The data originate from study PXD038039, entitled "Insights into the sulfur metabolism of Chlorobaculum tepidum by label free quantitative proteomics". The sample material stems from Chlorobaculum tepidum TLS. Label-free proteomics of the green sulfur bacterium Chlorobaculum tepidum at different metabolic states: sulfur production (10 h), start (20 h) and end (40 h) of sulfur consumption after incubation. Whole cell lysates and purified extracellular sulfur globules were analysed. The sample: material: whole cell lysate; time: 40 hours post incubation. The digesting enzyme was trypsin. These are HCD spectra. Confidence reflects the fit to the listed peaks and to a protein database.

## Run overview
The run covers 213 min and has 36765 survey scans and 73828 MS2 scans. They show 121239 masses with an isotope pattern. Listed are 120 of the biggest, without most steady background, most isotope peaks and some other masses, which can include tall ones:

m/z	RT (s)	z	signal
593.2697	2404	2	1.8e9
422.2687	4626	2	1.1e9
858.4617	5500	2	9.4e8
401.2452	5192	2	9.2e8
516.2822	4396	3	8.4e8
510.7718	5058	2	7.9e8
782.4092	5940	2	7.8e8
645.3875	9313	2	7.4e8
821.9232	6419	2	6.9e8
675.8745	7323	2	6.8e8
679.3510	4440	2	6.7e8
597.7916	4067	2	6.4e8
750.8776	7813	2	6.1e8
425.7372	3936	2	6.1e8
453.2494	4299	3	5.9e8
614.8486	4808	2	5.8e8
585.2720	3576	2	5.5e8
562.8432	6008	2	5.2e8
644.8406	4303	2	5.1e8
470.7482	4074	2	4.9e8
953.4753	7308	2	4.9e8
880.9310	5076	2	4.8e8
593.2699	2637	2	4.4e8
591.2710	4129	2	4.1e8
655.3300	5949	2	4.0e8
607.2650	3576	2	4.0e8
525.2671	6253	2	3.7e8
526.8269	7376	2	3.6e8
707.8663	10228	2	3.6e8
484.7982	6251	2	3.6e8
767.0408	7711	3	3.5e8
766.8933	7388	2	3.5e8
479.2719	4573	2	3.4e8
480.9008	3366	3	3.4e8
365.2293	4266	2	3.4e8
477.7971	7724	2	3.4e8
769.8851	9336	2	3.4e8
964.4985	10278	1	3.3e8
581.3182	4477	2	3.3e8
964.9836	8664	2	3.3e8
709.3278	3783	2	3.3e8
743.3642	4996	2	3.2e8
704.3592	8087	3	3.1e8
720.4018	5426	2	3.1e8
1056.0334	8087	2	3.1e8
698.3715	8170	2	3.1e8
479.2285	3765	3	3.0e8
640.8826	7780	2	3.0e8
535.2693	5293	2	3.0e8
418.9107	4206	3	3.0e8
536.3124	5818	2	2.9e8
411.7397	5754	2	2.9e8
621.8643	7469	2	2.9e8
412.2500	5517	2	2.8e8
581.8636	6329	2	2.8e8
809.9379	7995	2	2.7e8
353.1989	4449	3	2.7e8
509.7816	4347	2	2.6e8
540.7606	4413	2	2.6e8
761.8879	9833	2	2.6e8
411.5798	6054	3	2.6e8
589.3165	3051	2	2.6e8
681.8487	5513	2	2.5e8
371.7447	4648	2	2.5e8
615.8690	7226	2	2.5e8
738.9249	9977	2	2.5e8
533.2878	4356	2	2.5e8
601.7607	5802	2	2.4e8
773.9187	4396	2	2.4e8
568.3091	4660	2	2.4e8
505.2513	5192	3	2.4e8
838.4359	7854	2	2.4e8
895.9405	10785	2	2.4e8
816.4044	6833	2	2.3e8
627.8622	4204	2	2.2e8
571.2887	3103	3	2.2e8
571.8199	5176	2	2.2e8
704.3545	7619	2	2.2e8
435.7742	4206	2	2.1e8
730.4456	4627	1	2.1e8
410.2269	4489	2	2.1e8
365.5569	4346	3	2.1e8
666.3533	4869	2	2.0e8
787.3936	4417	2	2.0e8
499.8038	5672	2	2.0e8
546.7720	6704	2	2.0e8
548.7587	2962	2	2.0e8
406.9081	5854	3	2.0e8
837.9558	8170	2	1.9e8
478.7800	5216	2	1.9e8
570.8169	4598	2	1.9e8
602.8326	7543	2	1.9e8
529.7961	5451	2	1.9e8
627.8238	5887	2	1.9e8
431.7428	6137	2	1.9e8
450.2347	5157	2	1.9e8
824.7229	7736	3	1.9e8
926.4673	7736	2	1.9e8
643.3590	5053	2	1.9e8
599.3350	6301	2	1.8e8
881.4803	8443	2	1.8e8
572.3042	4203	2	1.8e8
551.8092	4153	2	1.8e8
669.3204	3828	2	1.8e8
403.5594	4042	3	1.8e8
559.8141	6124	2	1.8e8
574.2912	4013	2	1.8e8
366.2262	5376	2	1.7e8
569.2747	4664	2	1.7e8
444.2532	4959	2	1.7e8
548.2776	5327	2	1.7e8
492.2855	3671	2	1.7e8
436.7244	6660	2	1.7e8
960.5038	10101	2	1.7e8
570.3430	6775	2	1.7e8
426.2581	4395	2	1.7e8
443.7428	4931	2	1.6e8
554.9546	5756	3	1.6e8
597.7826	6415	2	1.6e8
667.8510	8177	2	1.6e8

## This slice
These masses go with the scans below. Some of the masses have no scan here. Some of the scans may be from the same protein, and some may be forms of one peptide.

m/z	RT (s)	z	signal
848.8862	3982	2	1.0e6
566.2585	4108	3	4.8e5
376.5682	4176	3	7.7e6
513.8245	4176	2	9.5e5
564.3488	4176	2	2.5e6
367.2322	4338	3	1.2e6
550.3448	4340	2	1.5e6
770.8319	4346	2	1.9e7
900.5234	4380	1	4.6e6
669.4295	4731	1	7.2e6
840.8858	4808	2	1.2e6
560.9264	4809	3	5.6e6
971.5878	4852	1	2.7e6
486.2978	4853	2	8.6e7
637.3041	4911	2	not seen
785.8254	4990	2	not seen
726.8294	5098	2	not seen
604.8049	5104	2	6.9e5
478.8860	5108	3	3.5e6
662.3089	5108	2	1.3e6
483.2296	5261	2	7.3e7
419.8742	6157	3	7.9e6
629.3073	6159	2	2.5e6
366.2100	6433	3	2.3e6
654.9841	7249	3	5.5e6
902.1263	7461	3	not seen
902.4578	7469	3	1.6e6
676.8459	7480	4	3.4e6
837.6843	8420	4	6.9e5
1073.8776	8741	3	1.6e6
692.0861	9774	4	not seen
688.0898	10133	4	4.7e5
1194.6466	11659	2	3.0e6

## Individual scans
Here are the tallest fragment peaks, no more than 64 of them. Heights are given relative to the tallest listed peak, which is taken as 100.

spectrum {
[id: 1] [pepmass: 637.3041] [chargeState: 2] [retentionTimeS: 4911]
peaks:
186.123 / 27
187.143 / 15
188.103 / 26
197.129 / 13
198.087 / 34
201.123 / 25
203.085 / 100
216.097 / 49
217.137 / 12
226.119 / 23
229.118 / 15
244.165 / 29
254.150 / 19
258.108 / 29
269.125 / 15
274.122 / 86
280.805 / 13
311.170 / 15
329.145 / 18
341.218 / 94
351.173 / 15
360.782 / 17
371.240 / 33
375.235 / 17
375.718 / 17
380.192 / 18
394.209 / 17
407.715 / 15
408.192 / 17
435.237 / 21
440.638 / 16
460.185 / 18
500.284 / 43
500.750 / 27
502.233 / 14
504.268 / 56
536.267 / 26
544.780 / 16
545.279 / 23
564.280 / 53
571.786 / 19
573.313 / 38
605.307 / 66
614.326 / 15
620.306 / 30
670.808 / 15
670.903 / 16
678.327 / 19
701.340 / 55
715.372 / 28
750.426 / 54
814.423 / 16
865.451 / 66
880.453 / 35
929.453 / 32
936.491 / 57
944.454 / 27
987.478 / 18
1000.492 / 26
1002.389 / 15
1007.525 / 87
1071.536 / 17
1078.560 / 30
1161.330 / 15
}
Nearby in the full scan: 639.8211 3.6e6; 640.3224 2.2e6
Peptide candidates:
1. MAAADLHELM(ox)R (confidence 99%)
Protein: Adenylylsulfate reductase, alpha subunit (apsA, Q8KE27)
Annotation: 435.237 [y3], 564.280 [y4], 701.340 [y5], 351.173 [y5^2], 814.423 [y6], 407.715 [y6^2], 929.453 [y7], 1000.492 [y8], 500.750 [y8^2], 1071.536 [y9], 536.267 [y9^2], 571.786 [y10^2], 203.085 [b2], 274.122 [b3], 460.185 [b5], 371.240 [y3-CH4SO], 500.284 [y4-CH4SO], 750.426 [y6-CH4SO], 375.718 [y6-CH4SO^2], 865.451 [y7-CH4SO], 936.491 [y8-CH4SO], 1007.525 [y9-CH4SO], 504.268 [y9-CH4SO^2], 1078.560 [y10-CH4SO], 605.307 [precursor-CH4SO^2], 258.108 [internal AAD], 329.145 [internal AAAD], 380.192 [internal LHE]

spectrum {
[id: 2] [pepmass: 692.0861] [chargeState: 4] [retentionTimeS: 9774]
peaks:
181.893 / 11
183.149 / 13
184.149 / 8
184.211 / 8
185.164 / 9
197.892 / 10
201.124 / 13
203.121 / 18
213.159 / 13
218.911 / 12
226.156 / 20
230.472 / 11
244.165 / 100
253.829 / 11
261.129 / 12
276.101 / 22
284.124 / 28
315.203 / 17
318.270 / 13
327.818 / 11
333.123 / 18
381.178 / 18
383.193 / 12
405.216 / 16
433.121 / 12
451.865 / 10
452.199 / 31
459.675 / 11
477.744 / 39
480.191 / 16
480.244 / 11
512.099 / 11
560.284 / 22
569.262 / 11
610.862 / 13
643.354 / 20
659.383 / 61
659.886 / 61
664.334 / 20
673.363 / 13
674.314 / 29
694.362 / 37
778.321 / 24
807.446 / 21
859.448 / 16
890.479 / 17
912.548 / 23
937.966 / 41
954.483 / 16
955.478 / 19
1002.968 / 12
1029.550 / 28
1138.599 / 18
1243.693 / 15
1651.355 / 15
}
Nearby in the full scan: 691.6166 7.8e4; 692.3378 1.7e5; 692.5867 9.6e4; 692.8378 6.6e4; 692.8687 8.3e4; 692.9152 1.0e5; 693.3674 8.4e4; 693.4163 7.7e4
Peptide candidates:
1. M(ox)QGFPGSGISDDDAKTIGIWLHEKF (confidence 90%)
Protein: Cytochrome c (pscC, O07091)
Annotation: 560.284 [y4], 673.363 [y5], 859.448 [y6], 1029.550 [y8], 1243.693 [y10], 937.966 [y16^2], 276.101 [b2], 333.123 [b3], 480.191 [b4], 778.321 [b8], 405.216 [y3-H2O], 452.199 [a4], 433.121 [internal SDDD]

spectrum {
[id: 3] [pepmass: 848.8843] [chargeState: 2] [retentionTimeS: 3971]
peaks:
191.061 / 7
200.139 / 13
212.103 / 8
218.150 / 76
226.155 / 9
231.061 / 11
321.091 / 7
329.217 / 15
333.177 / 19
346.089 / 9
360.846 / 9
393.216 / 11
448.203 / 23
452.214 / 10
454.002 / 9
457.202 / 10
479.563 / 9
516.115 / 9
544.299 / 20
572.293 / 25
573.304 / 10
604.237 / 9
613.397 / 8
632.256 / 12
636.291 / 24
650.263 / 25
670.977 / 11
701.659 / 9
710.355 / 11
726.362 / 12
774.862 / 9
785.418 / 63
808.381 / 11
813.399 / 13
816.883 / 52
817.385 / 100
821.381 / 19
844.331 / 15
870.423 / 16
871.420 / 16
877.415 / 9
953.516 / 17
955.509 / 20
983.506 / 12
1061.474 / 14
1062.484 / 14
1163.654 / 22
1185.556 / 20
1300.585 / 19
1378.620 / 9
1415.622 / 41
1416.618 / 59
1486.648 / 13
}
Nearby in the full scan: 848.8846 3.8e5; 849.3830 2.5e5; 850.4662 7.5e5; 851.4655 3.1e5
Peptide candidates:
1. RM(ox)QGFPGSGISDDDAK (confidence 90%)
Protein: Cytochrome c (pscC, O07091)
Annotation: 218.150 [y2], 333.177 [y3], 448.203 [y4], 650.263 [y6], 1061.474 [y11], 636.291 [b5], 200.139 [y2-H2O], 632.256 [y6-H2O], 572.293 [b5-CH4SO], 813.399 [b8-CH4SO], 870.423 [b9-CH4SO], 983.506 [b10-CH4SO], 1185.556 [b12-CH4SO], 1300.585 [b13-CH4SO], 1415.622 [b14-CH4SO], 1486.648 [b15-CH4SO], 816.883 [precursor-CH4SO^2], 817.385 [precursor-CH4SO^2 13C], 871.420 [b9-CH4SO 13C], 1062.484 [y11 13C], 1416.618 [b14-CH4SO 13C]

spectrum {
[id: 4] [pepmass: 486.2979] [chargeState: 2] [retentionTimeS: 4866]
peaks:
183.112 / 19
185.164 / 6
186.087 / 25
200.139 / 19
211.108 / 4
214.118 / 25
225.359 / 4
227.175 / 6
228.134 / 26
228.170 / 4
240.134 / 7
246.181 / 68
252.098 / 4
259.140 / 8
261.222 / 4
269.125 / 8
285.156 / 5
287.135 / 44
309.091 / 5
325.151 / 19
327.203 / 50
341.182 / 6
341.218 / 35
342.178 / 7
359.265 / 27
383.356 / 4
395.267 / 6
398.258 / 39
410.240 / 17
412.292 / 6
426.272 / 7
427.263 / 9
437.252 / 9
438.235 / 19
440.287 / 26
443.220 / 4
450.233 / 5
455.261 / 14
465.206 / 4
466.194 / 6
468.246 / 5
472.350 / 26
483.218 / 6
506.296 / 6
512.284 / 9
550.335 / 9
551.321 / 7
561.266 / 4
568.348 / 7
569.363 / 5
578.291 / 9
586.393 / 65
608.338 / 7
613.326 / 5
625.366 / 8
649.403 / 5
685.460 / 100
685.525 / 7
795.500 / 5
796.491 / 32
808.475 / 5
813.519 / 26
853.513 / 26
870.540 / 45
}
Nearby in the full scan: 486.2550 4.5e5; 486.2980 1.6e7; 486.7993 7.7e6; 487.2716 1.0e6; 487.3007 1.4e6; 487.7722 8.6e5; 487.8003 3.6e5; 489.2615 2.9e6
Peptide candidates:
1. TGQVNLIVK (confidence 99%)
Protein: Cytochrome c (pscC, O07091)
Annotation: 246.181 [y2], 359.265 [y3], 472.350 [y4], 586.393 [y5], 685.460 [y6], 813.519 [y7], 870.540 [y8], 287.135 [b3], 613.326 [b6], 228.170 [y2-H2O], 569.363 [y5-NH3], 796.491 [y7-NH3], 853.513 [y8-NH3], 427.263 [y8-NH3^2], 269.125 [b3-H2O], 483.218 [b5-NH3], 259.140 [a3], 186.087 [internal GQ], 200.139 [internal QV-CO], 214.118 [internal VN], 227.175 [internal LI], 228.134 [internal QV], 285.156 [internal GQV], 327.203 [internal VNL], 341.218 [internal NLI], 342.178 [internal QVN], 440.287 [internal VNLI], 455.261 [internal QVNL]

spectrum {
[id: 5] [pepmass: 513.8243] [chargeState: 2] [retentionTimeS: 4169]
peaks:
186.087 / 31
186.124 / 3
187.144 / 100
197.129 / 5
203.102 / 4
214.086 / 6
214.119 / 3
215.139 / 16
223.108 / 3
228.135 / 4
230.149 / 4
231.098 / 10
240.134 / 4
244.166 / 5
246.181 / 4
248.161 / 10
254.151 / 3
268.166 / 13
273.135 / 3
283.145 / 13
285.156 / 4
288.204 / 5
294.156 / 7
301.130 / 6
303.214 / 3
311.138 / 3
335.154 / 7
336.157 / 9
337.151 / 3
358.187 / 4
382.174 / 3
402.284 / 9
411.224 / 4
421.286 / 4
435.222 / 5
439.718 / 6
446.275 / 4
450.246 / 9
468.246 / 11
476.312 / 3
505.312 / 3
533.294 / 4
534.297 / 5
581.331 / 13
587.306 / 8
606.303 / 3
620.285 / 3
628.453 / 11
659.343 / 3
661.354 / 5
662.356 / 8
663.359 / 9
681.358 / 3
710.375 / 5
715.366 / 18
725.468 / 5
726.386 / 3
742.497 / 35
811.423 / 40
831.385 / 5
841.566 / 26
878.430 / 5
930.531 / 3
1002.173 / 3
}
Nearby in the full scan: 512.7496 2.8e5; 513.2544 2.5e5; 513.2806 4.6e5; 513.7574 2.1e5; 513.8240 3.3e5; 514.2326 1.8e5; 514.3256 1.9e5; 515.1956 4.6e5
Peptide candidates:
1. GQVNLIVKR (confidence 98%)
Protein: Cytochrome c (pscC, O07091)
Annotation: 303.214 [y2], 402.284 [y3], 628.453 [y5], 742.497 [y6], 841.566 [y7], 421.286 [y7^2], 186.087 [b2], 285.156 [b3], 725.468 [y6-NH3], 382.174 [b4-NH3], 505.312 [precursor-NH3^2]

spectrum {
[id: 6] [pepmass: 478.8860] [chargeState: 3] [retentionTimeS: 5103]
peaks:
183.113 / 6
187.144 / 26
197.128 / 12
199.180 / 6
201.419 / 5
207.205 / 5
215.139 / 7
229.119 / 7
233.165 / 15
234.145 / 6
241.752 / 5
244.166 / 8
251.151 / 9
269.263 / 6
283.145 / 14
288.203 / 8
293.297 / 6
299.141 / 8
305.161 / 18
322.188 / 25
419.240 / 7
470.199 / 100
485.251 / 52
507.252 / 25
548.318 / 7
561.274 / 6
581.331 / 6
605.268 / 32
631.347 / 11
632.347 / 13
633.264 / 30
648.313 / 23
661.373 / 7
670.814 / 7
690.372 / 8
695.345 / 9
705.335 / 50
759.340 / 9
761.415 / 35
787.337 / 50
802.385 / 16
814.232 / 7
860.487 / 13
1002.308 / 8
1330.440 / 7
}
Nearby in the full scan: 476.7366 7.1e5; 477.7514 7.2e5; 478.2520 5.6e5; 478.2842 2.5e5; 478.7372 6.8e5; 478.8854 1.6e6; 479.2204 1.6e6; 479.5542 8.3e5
Peptide candidates:
1. (pyro)-EDSRYPGYYFR (confidence 70%)
Protein: Adenylylsulfate reductase, alpha subunit (apsA, Q8KE27), if the peptide is right
Annotation: 322.188 [y2], 485.251 [y3], 648.313 [y4], 705.335 [y5], 802.385 [y6], 561.274 [y8^2], 470.199 [b4], 633.264 [b5], 787.337 [b7], 305.161 [y2-NH3], 605.268 [a5], 759.340 [a7]

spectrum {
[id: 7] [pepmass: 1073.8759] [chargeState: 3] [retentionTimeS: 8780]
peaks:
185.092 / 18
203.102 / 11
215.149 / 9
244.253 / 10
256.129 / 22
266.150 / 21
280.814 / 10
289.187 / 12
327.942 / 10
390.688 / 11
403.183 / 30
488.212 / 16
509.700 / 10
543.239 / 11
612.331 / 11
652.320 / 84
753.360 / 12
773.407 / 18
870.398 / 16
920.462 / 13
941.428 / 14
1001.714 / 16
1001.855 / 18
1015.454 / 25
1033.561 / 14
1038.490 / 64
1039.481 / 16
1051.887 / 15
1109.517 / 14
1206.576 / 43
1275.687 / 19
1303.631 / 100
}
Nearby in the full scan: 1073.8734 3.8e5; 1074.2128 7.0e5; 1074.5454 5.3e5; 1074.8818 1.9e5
Peptide candidates:
1. TTAELKEFLNKPAATSDVPPAPAGFDFDAAK (confidence 90%)
Protein: Cytochrome c (pscC, O07091)
Annotation: 289.187 [y3], 870.398 [y8], 941.428 [y9], 1038.490 [y10], 1109.517 [y11], 1206.576 [y12], 1303.631 [y13], 652.320 [y13^2], 203.102 [b2], 403.183 [b4], 773.407 [b7], 920.462 [b8], 1033.561 [b9], 1275.687 [b11], 185.092 [b2-H2O], 256.129 [b3-H2O], 266.150 [internal PPA], 488.212 [internal PAGFD], 543.239 [internal PAATSD]

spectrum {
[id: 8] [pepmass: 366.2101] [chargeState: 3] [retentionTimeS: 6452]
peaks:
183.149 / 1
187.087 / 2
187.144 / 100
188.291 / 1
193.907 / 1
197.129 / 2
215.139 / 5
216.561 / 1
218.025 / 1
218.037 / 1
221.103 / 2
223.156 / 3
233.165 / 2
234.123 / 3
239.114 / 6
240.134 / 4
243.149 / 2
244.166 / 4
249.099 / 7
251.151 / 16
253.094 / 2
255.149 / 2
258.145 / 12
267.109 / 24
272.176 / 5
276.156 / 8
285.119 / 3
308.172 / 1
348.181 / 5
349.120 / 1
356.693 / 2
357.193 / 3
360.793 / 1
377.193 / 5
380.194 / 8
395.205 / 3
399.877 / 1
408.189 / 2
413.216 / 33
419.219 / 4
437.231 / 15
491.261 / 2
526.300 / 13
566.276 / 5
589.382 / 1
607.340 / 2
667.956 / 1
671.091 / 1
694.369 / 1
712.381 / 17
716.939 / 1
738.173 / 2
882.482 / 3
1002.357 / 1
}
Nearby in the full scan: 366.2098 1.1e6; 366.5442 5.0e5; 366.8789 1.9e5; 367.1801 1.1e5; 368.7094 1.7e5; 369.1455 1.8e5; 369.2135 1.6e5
Peptide candidates:
1. TIGIWLHEK (confidence 99%)
Protein: Cytochrome c (pscC, O07091)
Annotation: 276.156 [y2], 413.216 [y3], 526.300 [y4], 712.381 [y5], 356.693 [y5^2], 882.482 [y7], 215.139 [b2], 258.145 [y2-H2O], 395.205 [y3-H2O], 694.369 [y5-H2O], 348.181 [y5-NH3^2], 197.129 [b2-H2O], 187.144 [a2], 244.166 [a3], 223.156 [internal LH-CO], 239.114 [internal HE-CO], 249.099 [internal HE-H2O], 251.151 [internal LH], 267.109 [internal HE], 357.193 [internal GIW], 380.194 [internal LHE], 437.231 [internal WLH], 566.276 [internal WLHE]

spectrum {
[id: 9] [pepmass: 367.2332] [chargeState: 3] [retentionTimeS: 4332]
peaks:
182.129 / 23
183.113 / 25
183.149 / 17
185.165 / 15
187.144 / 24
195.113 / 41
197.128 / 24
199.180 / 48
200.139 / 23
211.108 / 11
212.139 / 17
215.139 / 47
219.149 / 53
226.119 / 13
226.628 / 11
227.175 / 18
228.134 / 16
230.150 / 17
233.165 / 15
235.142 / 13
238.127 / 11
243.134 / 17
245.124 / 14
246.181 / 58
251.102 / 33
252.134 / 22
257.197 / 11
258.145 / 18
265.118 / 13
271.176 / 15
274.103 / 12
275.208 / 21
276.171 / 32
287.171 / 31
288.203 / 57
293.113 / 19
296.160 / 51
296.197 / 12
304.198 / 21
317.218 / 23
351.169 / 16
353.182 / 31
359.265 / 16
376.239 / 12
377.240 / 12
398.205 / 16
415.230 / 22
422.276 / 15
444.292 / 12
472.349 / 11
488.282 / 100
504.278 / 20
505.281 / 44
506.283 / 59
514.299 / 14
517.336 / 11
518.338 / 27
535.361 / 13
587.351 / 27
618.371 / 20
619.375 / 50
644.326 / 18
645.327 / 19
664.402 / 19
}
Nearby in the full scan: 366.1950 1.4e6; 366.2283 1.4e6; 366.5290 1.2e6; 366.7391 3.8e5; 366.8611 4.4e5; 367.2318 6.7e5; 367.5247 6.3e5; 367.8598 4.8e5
Against scan 4, the neutral mass is about 128.10 Da heavier. Recurring here: scan 4's y2, y3 and y4. Shifted by that mass: scan 4's b3 to 415.230 (b4 here).
Peptide candidates:
1. KTGQVNLIVK (confidence 90%)
Protein: Cytochrome c (pscC, O07091)
Annotation: 246.181 [y2], 359.265 [y3], 472.349 [y4], 230.150 [b2], 287.171 [b3], 415.230 [b4], 514.299 [b5], 212.139 [b2-H2O], 398.205 [b4-NH3]
Probably co-isolated: TGDYELFKK/3 at m/z 367.53, with 274.103 [b3], 275.208 [y2], 422.276 [y3], 535.361 [y4], 664.402 [y5]

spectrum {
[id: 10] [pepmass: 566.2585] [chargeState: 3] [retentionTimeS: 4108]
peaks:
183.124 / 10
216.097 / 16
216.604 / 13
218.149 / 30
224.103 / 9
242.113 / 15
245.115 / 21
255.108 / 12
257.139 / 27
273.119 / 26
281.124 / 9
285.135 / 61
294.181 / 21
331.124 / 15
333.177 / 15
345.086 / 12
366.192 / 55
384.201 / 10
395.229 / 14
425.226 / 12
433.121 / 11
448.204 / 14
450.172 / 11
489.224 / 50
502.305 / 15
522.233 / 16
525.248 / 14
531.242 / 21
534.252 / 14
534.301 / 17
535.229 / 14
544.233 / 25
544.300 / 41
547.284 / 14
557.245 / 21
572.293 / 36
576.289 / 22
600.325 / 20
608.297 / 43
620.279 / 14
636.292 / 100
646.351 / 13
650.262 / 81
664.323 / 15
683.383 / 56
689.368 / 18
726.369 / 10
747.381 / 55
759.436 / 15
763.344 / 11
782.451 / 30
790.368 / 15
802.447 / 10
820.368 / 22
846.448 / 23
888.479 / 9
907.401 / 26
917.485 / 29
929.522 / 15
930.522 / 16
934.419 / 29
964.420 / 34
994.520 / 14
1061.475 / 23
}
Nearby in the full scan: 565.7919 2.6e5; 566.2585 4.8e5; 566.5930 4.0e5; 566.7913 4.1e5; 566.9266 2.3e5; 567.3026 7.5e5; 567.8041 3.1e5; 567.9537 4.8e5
The same neutral mass as scan 3, in a different charge state, but 2 min later. Shared peaks include that scan's b5, y2, y3, y4, y6 and y11.
Peptide candidates:
1. RM(ox)QGFPGSGISDDDAK (confidence 99%)
Protein: Cytochrome c (pscC, O07091)
Annotation: 218.149 [y2], 333.177 [y3], 448.204 [y4], 650.262 [y6], 763.344 [y7], 820.368 [y8], 907.401 [y9], 964.420 [y10], 1061.475 [y11], 531.242 [y11^2], 216.604 [b3^2], 489.224 [b4], 245.115 [b4^2], 636.292 [b5], 790.368 [b7], 934.419 [b9], 522.233 [y11-H2O^2], 425.226 [b4-CH4SO], 572.293 [b5-CH4SO], 726.369 [b7-CH4SO], 608.297 [a5], 224.103 [internal PGS-H2O], 242.113 [internal PGS], 433.121 [internal SDDD]

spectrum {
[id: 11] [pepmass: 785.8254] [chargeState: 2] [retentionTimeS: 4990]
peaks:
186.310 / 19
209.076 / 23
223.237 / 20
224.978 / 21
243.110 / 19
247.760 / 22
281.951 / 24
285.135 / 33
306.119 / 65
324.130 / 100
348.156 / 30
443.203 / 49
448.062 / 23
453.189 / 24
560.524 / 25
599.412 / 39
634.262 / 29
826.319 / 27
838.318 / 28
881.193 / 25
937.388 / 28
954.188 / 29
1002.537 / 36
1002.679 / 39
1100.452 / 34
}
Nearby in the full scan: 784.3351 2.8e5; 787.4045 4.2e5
Peptide candidates:
1. ADHFYVDDENW(diox)K (confidence 40%)
Protein: Adenylylsulfate reductase, alpha subunit (apsA, Q8KE27), if the peptide is right
Annotation: 838.318 [y6], 937.388 [y7], 1100.452 [y8], 324.130 [b3], 634.262 [b5], 348.156 [y2-NH3], 306.119 [b3-H2O], 453.189 [b4-H2O], 285.135 [internal HF]

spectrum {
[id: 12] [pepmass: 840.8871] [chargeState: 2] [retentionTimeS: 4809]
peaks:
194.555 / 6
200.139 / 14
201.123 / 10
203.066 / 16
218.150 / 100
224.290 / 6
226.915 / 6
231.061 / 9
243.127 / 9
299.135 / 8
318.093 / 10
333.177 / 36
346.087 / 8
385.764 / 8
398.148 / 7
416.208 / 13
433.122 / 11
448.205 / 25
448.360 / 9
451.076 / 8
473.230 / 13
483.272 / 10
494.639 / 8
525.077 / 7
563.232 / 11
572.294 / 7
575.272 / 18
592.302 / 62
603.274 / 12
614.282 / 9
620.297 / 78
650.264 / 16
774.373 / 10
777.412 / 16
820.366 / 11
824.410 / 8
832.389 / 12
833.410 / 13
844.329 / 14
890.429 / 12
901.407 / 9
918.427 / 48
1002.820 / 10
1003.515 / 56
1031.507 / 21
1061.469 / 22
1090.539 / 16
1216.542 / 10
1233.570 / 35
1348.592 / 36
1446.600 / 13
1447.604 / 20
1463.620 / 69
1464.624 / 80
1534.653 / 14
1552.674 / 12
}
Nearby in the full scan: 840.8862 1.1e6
Relative to scan 10, this peptide measures about 15.99 Da lighter. The peaks in common include that scan's y2, y3, y4, y6, y8 and y11. Shifted by that mass: scan 10's b4 to 473.230, b5 to 620.297, b7 to 774.373, b9 to 918.427.
Peptide candidates:
1. RMQGFPGSGISDDDAK (confidence 99%)
Protein: Cytochrome c (pscC, O07091)
Annotation: 218.150 [y2], 333.177 [y3], 448.205 [y4], 563.232 [y5], 650.264 [y6], 820.366 [y8], 1061.469 [y11], 416.208 [b3], 473.230 [b4], 620.297 [b5], 774.373 [b7], 918.427 [b9], 1031.507 [b10], 1233.570 [b12], 1348.592 [b13], 1463.620 [b14], 1534.653 [b15], 200.139 [y2-H2O], 201.123 [y2-NH3], 603.274 [b5-NH3], 901.407 [b9-NH3], 1216.542 [b12-NH3], 1446.600 [b14-NH3], 592.302 [a5], 890.429 [a9], 1003.515 [a10], 203.066 [internal SD], 231.061 [internal DD], 299.135 [internal PGSG], 318.093 [internal SDD], 346.087 [internal DDD], 433.122 [internal SDDD], 1447.604 [b14-NH3 13C], 1464.624 [b14 13C]

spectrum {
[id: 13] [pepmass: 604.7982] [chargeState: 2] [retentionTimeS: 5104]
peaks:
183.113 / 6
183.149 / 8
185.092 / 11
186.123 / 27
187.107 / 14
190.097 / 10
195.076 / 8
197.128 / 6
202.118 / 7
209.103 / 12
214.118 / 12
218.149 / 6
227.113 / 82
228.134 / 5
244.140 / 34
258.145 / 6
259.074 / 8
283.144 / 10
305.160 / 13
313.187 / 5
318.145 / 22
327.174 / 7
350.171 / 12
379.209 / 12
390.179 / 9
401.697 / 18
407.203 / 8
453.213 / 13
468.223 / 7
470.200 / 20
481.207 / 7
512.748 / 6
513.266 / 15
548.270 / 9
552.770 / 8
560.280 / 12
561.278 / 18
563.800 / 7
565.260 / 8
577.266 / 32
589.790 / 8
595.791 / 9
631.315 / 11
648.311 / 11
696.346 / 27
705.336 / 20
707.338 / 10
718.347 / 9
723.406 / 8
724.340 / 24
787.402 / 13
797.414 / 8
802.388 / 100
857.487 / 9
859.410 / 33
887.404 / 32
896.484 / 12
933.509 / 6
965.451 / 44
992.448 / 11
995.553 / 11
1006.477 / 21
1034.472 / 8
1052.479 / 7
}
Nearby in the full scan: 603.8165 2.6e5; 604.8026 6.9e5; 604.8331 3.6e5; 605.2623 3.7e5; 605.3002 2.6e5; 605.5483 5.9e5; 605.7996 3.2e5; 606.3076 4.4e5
Peptide candidates:
1. SRYPGYYFR (confidence 99%)
Protein: Adenylylsulfate reductase, alpha subunit (apsA, Q8KE27)
Annotation: 648.311 [y4], 705.336 [y5], 802.388 [y6], 401.697 [y6^2], 965.451 [y7], 244.140 [b2], 407.203 [b3], 561.278 [b5], 724.340 [b6], 887.404 [b7], 1034.472 [b8], 305.160 [y2-NH3], 468.223 [y3-NH3], 552.770 [y8-NH3^2], 227.113 [b2-NH3], 390.179 [b3-NH3], 379.209 [a3], 696.346 [a6], 859.410 [a7], 1006.477 [a8], 595.791 [precursor-H2O^2], 318.145 [internal YPG], 481.207 [internal YPGY]

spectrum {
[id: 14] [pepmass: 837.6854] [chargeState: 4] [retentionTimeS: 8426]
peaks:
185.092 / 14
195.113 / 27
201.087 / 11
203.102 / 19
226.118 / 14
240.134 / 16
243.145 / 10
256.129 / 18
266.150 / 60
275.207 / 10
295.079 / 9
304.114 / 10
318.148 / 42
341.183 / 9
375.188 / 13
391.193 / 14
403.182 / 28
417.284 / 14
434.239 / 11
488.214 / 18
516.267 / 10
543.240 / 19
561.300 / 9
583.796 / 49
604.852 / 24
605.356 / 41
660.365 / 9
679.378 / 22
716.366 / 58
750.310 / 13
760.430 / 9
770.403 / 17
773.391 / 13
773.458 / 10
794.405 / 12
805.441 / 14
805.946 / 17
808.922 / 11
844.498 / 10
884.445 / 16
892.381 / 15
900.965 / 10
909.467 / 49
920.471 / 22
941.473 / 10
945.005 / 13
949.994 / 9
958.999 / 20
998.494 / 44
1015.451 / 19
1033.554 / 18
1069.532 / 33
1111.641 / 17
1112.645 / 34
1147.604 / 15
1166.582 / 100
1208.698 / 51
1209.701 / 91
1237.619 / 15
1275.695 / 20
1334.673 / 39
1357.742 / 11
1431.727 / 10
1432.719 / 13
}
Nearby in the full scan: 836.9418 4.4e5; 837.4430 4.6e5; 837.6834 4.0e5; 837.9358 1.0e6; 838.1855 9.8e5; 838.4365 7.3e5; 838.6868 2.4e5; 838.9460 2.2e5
Relative to scan 7, this peptide measures about 128.11 Da heavier. Shared peaks include scan 7's b2, b4, b8, b9 and b11. Shifted by that mass: that scan's y3 to 417.284 (y4 here), y8 to 998.494 (y9 here), y9 to 1069.532 (y10 here), y10 to 1166.582 (y11 here), y11 to 1237.619 (y12 here).
Peptide candidates:
1. TTAELKEFLNKPAATSDVPPAPAGFDFDAAKK (confidence 99%)
Protein: Cytochrome c (pscC, O07091)
Annotation: 275.207 [y2], 417.284 [y4], 679.378 [y6], 794.405 [y7], 941.473 [y8], 998.494 [y9], 1069.532 [y10], 1166.582 [y11], 583.796 [y11^2], 1237.619 [y12], 1334.673 [y13], 1431.727 [y14], 716.366 [y14^2], 203.102 [b2], 403.182 [b4], 516.267 [b5], 920.471 [b8], 1033.554 [b9], 1147.604 [b10], 1275.695 [b11], 909.467 [b17^2], 958.999 [b18^2], 185.092 [b2-H2O], 256.129 [b3-H2O], 949.994 [b18-H2O^2], 375.188 [a4], 195.113 [internal PP], 201.087 [internal AE], 226.118 [internal PAG], 240.134 [internal PAA], 243.145 [internal NK], 266.150 [internal PPA], 304.114 [internal TSD], 341.183 [internal PAAT], 434.239 [internal PPAPA], 488.214 [internal PAGFD], 543.240 [internal PAATSD], 1432.719 [y14 13C]

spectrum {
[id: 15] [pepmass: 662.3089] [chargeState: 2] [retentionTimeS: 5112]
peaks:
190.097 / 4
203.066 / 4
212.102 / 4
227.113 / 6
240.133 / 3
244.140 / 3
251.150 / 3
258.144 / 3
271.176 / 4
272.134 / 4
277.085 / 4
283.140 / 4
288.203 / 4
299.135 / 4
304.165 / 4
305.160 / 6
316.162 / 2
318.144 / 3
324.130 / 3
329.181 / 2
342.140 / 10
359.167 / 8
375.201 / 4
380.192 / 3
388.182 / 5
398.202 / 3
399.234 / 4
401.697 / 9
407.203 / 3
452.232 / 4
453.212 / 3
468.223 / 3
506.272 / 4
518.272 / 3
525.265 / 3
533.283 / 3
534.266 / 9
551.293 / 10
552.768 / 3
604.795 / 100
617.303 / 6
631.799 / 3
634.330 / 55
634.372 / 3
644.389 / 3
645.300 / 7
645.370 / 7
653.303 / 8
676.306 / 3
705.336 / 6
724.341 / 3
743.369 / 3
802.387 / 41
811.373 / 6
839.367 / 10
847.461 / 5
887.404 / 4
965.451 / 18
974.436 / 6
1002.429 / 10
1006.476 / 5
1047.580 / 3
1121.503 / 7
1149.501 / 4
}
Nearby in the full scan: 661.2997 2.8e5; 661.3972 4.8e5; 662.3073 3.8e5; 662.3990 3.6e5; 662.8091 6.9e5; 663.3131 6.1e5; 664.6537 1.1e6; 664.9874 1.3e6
Relative to scan 13, the neutral mass is about 115.02 Da heavier. The peaks in common include scan 13's y5, y6, y6^2 and y7. Shifted by that mass: that scan's b2 to 359.167 (b3 here), b5 to 676.306 (b6 here), b6 to 839.367 (b7 here), b7 to 1002.429 (b8 here), b8 to 1149.501 (b9 here).
Peptide candidates:
1. DSRYPGYYFR (confidence 99%)
Protein: Adenylylsulfate reductase, alpha subunit (apsA, Q8KE27)
Annotation: 705.336 [y5], 802.387 [y6], 401.697 [y6^2], 965.451 [y7], 604.795 [y9^2], 203.066 [b2], 359.167 [b3], 676.306 [b6], 839.367 [b7], 1002.429 [b8], 1149.501 [b9], 305.160 [y2-NH3], 468.223 [y3-NH3], 552.768 [y8-NH3^2], 342.140 [b3-NH3], 811.373 [a7], 974.436 [a8], 1121.503 [a9], 653.303 [precursor-H2O^2], 244.140 [internal SR], 318.144 [internal YPG], 407.203 [internal SRY]

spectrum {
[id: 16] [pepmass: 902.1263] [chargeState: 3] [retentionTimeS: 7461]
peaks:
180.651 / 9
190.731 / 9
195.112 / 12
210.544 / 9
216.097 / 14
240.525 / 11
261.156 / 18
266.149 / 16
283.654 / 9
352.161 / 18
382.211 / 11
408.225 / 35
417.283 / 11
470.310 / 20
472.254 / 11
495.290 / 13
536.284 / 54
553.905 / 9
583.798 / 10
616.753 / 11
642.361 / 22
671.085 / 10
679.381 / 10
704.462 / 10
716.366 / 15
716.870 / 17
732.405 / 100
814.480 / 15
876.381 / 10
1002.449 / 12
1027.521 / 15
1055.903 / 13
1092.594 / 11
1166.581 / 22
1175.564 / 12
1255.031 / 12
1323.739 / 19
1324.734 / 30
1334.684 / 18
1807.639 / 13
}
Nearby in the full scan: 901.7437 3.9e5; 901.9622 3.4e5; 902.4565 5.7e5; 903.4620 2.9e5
Against scan 14, this peptide measures about 643.36 Da lighter. Recurring here: scan 14's y4, y6, y11, y11^2, y13 and y14^2.
Peptide candidates:
1. EFLNKPAATSDVPPAPAGFDFDAAKK (confidence 60%)
Protein: Cytochrome c (pscC, O07091), if the peptide is right
Annotation: 417.283 [y4], 679.381 [y6], 1166.581 [y11], 583.798 [y11^2], 1334.684 [y13], 716.366 [y14^2], 716.870 [y14^2 13C]

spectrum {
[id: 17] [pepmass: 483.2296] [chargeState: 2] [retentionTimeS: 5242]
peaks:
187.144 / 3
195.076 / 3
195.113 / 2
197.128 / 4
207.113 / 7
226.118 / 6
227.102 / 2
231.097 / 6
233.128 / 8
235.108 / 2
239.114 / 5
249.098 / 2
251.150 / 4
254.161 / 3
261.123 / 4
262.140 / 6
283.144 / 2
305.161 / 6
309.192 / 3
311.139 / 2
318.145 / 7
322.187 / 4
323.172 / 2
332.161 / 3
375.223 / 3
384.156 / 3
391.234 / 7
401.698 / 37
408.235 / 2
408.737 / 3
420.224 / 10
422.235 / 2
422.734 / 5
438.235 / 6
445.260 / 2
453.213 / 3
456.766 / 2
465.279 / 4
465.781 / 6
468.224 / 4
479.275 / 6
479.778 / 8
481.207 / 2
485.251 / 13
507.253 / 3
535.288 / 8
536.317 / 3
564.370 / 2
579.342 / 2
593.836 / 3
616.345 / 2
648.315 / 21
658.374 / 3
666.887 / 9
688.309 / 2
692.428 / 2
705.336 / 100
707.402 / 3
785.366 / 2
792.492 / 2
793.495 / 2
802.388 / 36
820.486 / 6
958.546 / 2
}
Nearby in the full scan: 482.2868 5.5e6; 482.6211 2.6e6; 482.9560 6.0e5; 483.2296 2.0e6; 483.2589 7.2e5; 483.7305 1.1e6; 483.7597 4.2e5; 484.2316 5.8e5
Compared with scan 13, this peptide measures about 243.14 Da lighter. Recurring here: scan 13's y4, y5, y6 and y6^2. Shifted by that mass: that scan's b5 to 318.145 (b3 here), b6 to 481.207 (b4 here).
Peptide candidates:
1. YPGYYFR (confidence 99%)
Protein: Adenylylsulfate reductase, alpha subunit (apsA, Q8KE27)
Annotation: 322.187 [y2], 485.251 [y3], 648.315 [y4], 705.336 [y5], 802.388 [y6], 401.698 [y6^2], 261.123 [b2], 318.145 [b3], 481.207 [b4], 305.161 [y2-NH3], 468.224 [y3-NH3], 688.309 [y5-NH3], 785.366 [y6-NH3], 233.128 [a2], 453.213 [a4], 283.144 [internal YF-CO], 311.139 [internal YF], 384.156 [internal GYY]

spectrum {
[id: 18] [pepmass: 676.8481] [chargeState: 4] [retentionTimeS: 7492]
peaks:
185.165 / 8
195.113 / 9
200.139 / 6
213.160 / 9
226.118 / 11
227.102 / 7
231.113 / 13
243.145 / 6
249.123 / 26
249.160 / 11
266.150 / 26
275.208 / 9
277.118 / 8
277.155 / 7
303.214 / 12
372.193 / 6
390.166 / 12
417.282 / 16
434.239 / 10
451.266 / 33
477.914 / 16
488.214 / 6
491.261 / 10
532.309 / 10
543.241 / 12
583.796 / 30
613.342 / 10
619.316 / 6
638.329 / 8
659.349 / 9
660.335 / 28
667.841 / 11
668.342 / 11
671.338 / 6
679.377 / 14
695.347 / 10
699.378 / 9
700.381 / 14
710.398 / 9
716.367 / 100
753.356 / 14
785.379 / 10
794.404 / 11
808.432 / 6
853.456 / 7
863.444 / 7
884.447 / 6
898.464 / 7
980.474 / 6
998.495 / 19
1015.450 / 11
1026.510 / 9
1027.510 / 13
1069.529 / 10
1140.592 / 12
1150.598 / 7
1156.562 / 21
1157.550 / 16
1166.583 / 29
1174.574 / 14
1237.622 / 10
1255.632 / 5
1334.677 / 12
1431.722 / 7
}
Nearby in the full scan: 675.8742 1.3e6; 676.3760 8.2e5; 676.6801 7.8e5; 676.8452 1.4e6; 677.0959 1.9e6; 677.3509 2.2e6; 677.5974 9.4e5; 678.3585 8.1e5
Relative to scan 14, the neutral mass is about 643.35 Da lighter. Recurring here: scan 14's y9, y10, y11, y11^2, y12, y13, y14 and y14^2. Shifted by that mass: scan 14's b8 to 277.118 (b2 here).
Peptide candidates:
1. EFLNKPAATSDVPPAPAGFDFDAAKK (confidence 99%)
Protein: Cytochrome c (pscC, O07091)
Annotation: 275.208 [y2], 417.282 [y4], 532.309 [y5], 679.377 [y6], 794.404 [y7], 998.495 [y9], 1069.529 [y10], 1166.583 [y11], 583.796 [y11^2], 1237.622 [y12], 619.316 [y12^2], 1334.677 [y13], 667.841 [y13^2], 1431.722 [y14], 716.367 [y14^2], 477.914 [y14^3], 277.118 [b2], 1174.574 [b11], 372.193 [b3-H2O], 853.456 [b8-H2O], 1156.562 [b11-H2O], 1157.550 [b11-NH3], 1255.632 [b12-H2O], 249.123 [a2], 195.113 [internal PP], 200.139 [internal AK], 226.118 [internal PAG], 243.145 [internal NK], 266.150 [internal PPA], 434.239 [internal PPAPA], 488.214 [internal PAGFD], 491.261 [internal PPAPAG], 543.241 [internal PAATSD], 668.342 [y13^2 13C]

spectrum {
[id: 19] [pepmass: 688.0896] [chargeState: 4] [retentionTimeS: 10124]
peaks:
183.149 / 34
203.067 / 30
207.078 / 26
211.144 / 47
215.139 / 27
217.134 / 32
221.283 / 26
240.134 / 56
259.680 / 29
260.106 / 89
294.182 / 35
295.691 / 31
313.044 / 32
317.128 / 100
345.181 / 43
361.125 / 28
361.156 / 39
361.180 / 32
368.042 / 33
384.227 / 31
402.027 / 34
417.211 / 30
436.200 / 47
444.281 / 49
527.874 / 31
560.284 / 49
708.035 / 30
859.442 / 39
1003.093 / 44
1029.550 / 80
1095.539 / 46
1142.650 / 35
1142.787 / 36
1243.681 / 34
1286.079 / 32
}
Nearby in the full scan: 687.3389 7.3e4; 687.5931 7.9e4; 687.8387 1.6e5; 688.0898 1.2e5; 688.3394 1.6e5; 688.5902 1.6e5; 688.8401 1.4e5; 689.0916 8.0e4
Relative to scan 2, this peptide measures about 15.99 Da lighter. Recurring here: that scan's y4, y6, y8 and y10. Moved by the same mass: that scan's b3 to 317.128.
Peptide candidates:
1. MQGFPGSGISDDDAKTIGIWLHEKF (confidence 90%)
Protein: Cytochrome c (pscC, O07091)
Annotation: 294.182 [y2], 560.284 [y4], 859.442 [y6], 1029.550 [y8], 1243.681 [y10], 260.106 [b2], 317.128 [b3], 1095.539 [b21^2]

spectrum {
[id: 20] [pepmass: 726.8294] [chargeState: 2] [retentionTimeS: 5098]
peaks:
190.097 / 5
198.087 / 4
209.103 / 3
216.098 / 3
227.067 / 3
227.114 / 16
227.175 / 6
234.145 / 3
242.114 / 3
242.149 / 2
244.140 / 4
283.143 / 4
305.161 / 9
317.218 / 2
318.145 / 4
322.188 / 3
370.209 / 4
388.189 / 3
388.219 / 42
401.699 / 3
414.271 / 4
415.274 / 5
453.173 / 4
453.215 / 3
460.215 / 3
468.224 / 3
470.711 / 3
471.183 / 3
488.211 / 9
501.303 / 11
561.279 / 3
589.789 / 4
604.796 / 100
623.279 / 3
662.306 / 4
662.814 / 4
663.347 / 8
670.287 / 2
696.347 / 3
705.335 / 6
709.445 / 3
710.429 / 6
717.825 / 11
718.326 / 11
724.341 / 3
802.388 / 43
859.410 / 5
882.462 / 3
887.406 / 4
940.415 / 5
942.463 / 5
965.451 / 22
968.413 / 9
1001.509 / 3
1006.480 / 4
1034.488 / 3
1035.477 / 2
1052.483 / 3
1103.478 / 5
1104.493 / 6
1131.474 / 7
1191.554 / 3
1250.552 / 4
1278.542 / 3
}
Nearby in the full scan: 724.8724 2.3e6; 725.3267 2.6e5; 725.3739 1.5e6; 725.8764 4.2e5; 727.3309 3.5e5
Against scan 15, the neutral mass is about 129.04 Da heavier. The peaks in common include scan 15's y5, y6, y6^2, y7 and y9^2. Moved by the same mass: that scan's b3 to 488.211 (b4 here), b7 to 968.413 (b8 here), b8 to 1131.474 (b9 here), b9 to 1278.542 (b10 here).
Peptide candidates:
1. EDSRYPGYYFR (confidence 99%)
Protein: Adenylylsulfate reductase, alpha subunit (apsA, Q8KE27)
Annotation: 322.188 [y2], 705.335 [y5], 802.388 [y6], 401.699 [y6^2], 965.451 [y7], 561.279 [y8^2], 604.796 [y9^2], 662.306 [y10^2], 488.211 [b4], 968.413 [b8], 1131.474 [b9], 1278.542 [b10], 305.161 [y2-NH3], 468.224 [y3-NH3], 1191.554 [y9-NH3], 227.067 [b2-H2O], 471.183 [b4-NH3], 460.215 [a4], 940.415 [a8], 1103.478 [a9], 1250.552 [a10], 717.825 [precursor-H2O^2], 244.140 [internal SR], 318.145 [internal YPG], 662.814 [y10^2 13C], 718.326 [precursor-H2O^2 13C]

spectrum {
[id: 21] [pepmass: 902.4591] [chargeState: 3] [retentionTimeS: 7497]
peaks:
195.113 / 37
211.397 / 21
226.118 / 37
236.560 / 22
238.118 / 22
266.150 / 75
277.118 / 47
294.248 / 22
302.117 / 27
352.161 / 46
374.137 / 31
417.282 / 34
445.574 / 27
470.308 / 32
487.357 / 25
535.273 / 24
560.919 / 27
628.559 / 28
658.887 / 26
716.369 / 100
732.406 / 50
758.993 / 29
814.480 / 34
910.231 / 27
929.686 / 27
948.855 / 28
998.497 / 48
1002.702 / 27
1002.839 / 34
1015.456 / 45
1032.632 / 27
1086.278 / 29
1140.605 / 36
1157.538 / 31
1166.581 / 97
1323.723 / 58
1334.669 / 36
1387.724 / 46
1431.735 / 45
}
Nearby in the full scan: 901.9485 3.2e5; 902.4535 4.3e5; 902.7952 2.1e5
Peptide candidates:
1. EFLNKPAATSDVPPAPAGFDFDAAKK picked at isotope +1 (confidence 85%)
Protein: Cytochrome c (pscC, O07091)
Annotation: 417.282 [y4], 998.497 [y9], 535.273 [y10^2], 1166.581 [y11], 1334.669 [y13], 1431.735 [y14], 716.369 [y14^2], 277.118 [b2], 1157.538 [b11-NH3], 226.118 [internal PAG], 266.150 [internal PPA]

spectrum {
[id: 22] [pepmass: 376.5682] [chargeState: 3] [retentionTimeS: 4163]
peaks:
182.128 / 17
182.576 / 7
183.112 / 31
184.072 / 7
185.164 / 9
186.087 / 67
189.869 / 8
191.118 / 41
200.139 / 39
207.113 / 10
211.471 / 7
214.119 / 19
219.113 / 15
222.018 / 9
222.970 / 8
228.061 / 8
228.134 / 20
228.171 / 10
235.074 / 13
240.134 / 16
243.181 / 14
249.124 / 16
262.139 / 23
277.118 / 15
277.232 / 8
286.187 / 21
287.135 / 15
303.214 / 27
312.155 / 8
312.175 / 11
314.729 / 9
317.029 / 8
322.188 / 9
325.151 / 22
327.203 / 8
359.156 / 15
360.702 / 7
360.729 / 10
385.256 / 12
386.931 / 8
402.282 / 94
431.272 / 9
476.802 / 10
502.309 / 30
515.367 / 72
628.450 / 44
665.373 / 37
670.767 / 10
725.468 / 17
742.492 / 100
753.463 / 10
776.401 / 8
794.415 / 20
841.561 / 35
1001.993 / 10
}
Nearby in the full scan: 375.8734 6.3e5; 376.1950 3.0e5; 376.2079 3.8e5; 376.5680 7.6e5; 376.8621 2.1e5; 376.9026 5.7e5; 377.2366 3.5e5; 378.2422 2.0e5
Compared with scan 5, the neutral mass is about 101.05 Da heavier. The two peak together, so the shorter may have broken off the longer in the ion source. Recurring here: that scan's y2, y3, y5, y6 and y7. Moved by the same mass: scan 5's b2 to 287.135 (b3 here).
Peptide candidates:
1. TGQVNLIVKR (confidence 99%)
Protein: Cytochrome c (pscC, O07091)
Annotation: 303.214 [y2], 402.282 [y3], 515.367 [y4], 628.450 [y5], 314.729 [y5^2], 742.492 [y6], 841.561 [y7], 287.135 [b3], 286.187 [y2-NH3], 385.256 [y3-NH3], 725.468 [y6-NH3], 476.802 [y8-NH3^2], 186.087 [internal GQ], 200.139 [internal QV-CO], 214.119 [internal VN], 228.134 [internal QV], 228.171 [internal VK], 327.203 [internal VNL]
Probably co-isolated: LAFEYAQKR/3 at m/z 375.87, with 431.272 [y3], 502.309 [y4], 665.373 [y5], 794.415 [y6]

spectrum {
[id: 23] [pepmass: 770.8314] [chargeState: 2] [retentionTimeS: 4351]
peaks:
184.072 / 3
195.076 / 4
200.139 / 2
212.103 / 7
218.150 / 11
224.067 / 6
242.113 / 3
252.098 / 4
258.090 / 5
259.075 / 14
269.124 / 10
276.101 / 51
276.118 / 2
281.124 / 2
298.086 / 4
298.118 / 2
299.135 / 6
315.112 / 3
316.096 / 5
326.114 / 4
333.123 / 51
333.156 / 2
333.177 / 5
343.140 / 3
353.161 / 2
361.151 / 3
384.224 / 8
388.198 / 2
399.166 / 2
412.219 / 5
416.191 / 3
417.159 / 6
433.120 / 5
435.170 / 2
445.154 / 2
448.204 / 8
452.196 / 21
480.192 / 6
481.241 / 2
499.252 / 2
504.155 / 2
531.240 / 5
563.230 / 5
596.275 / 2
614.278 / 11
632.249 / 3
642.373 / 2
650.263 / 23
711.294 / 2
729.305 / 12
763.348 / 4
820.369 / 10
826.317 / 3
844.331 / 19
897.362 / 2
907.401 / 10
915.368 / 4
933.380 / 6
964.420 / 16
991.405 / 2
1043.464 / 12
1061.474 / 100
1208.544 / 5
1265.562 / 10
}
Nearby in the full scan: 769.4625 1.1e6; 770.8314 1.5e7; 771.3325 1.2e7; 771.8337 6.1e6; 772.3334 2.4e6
Compared with scan 10, this peptide measures about 156.11 Da lighter. The peaks in common include that scan's y4, y6, y7, y8, y9, y10, y11 and y11^2. Moved by the same mass: that scan's b4 to 333.123 (b3 here), b5 to 480.192 (b4 here).
Peptide candidates:
1. M(ox)QGFPGSGISDDDAK (confidence 99%)
Protein: Cytochrome c (pscC, O07091)
Annotation: 218.150 [y2], 333.177 [y3], 448.204 [y4], 563.230 [y5], 650.263 [y6], 763.348 [y7], 820.369 [y8], 907.401 [y9], 964.420 [y10], 1061.474 [y11], 531.240 [y11^2], 1208.544 [y12], 1265.562 [y13], 276.101 [b2], 333.123 [b3], 480.192 [b4], 200.139 [y2-H2O], 632.249 [y6-H2O], 1043.464 [y11-H2O], 212.103 [b2-CH4SO], 258.090 [b2-H2O], 259.075 [b2-NH3], 269.124 [b3-CH4SO], 315.112 [b3-H2O], 316.096 [b3-NH3], 416.191 [b4-CH4SO], 452.196 [a4], 242.113 [internal PGS], 299.135 [internal PGSG], 333.156 [internal QGF], 412.219 [internal PGSGI], 433.120 [internal SDDD], 499.252 [internal PGSGIS]

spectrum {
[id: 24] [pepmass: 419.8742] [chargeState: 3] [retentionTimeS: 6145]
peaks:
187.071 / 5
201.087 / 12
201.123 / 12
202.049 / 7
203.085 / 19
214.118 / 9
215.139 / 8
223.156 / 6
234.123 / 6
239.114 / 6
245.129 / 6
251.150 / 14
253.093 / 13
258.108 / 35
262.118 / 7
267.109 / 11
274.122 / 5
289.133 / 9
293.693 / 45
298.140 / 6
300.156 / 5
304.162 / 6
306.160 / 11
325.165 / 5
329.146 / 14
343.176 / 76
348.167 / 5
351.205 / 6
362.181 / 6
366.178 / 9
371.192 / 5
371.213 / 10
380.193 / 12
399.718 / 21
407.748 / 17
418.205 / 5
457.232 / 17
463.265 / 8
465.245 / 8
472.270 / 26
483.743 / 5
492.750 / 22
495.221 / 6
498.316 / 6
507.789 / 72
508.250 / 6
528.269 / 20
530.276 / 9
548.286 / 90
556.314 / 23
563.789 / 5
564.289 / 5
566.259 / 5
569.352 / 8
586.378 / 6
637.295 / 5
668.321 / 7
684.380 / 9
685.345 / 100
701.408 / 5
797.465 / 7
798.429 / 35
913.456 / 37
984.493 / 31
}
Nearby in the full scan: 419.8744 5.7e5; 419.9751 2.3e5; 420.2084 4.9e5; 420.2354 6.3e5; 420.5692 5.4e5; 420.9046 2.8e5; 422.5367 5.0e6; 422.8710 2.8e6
Relative to scan 1, this peptide measures about 15.99 Da lighter. The peaks in common include scan 1's b2 and b3. Moved by the same mass, divided by the ion's charge: that scan's y4 to 548.286, y5 to 685.345, y5^2 to 343.176, y6 to 798.429, y6^2 to 399.718.
Peptide candidates:
1. MAAADLHELMR (confidence 99%)
Protein: Adenylylsulfate reductase, alpha subunit (apsA, Q8KE27)
Annotation: 306.160 [y2], 548.286 [y4], 685.345 [y5], 343.176 [y5^2], 798.429 [y6], 399.718 [y6^2], 913.456 [y7], 457.232 [y7^2], 984.493 [y8], 492.750 [y8^2], 528.269 [y9^2], 563.789 [y10^2], 203.085 [b2], 274.122 [b3], 289.133 [y2-NH3], 530.276 [y4-H2O], 668.321 [y5-NH3], 483.743 [y8-H2O^2], 187.071 [internal AD], 214.118 [internal AAA], 223.156 [internal LH-CO], 239.114 [internal HE-CO], 251.150 [internal LH], 258.108 [internal AAD], 267.109 [internal HE], 300.156 [internal ADL], 329.146 [internal AAAD], 362.181 [internal LHE-H2O], 366.178 [internal DLH], 371.192 [internal AADL], 380.193 [internal LHE], 495.221 [internal DLHE], 564.289 [y10^2 13C]

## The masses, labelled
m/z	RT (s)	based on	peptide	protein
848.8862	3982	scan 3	RM(ox)QGFPGSGISDDDAK	pscC
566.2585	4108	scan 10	RM(ox)QGFPGSGISDDDAK	pscC
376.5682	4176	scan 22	TGQVNLIVKR	pscC
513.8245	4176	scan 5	GQVNLIVKR	pscC
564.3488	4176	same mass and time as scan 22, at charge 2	TGQVNLIVKR	pscC
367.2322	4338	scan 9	KTGQVNLIVK	pscC
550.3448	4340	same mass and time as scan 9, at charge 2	KTGQVNLIVK	pscC
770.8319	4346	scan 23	M(ox)QGFPGSGISDDDAK	pscC
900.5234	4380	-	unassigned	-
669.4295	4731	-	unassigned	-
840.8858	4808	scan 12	RMQGFPGSGISDDDAK	pscC
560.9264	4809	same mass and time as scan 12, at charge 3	RMQGFPGSGISDDDAK	pscC
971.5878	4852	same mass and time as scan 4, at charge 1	TGQVNLIVK	pscC
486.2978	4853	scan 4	TGQVNLIVK	pscC
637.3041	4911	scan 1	MAAADLHELM(ox)R	apsA
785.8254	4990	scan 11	ADHFYVDDENW(diox)K (only a guess)	apsA, if the peptide is right
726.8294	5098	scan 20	EDSRYPGYYFR	apsA
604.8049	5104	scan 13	SRYPGYYFR	apsA
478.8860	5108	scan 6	(pyro)-EDSRYPGYYFR (uncertain)	apsA, if the peptide is right
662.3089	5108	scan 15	DSRYPGYYFR	apsA
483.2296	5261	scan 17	YPGYYFR	apsA
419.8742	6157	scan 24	MAAADLHELMR	apsA
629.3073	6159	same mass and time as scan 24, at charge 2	MAAADLHELMR	apsA
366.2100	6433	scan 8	TIGIWLHEK	pscC
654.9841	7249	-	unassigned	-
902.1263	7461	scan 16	EFLNKPAATSDVPPAPAGFDFDAAKK (uncertain)	pscC, if the peptide is right
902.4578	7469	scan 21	EFLNKPAATSDVPPAPAGFDFDAAKK picked at isotope +1	pscC
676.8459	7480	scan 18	EFLNKPAATSDVPPAPAGFDFDAAKK	pscC
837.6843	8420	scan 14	TTAELKEFLNKPAATSDVPPAPAGFDFDAAKK	pscC
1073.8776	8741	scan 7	TTAELKEFLNKPAATSDVPPAPAGFDFDAAK	pscC
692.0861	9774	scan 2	M(ox)QGFPGSGISDDDAKTIGIWLHEKF	pscC
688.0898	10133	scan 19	MQGFPGSGISDDDAKTIGIWLHEKF	pscC
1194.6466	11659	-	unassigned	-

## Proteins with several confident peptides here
- Scans 1, 13, 15, 17, 20 and 24: 5 peptides of Adenylylsulfate reductase, alpha subunit (apsA, Q8KE27). These scans cover residues 577-587 and 609-619 of its 658 residues. Scans 6 and 11 may belong here too.
- Scans 2, 3, 4, 5, 7, 8, 9, 10, 12, 14, 18, 19, 21, 22 and 23: 11 peptides of Cytochrome c (pscC, O07091). These scans cover residues 115-146 and 171-206 of its 206 residues. Scan 16 may belong here too.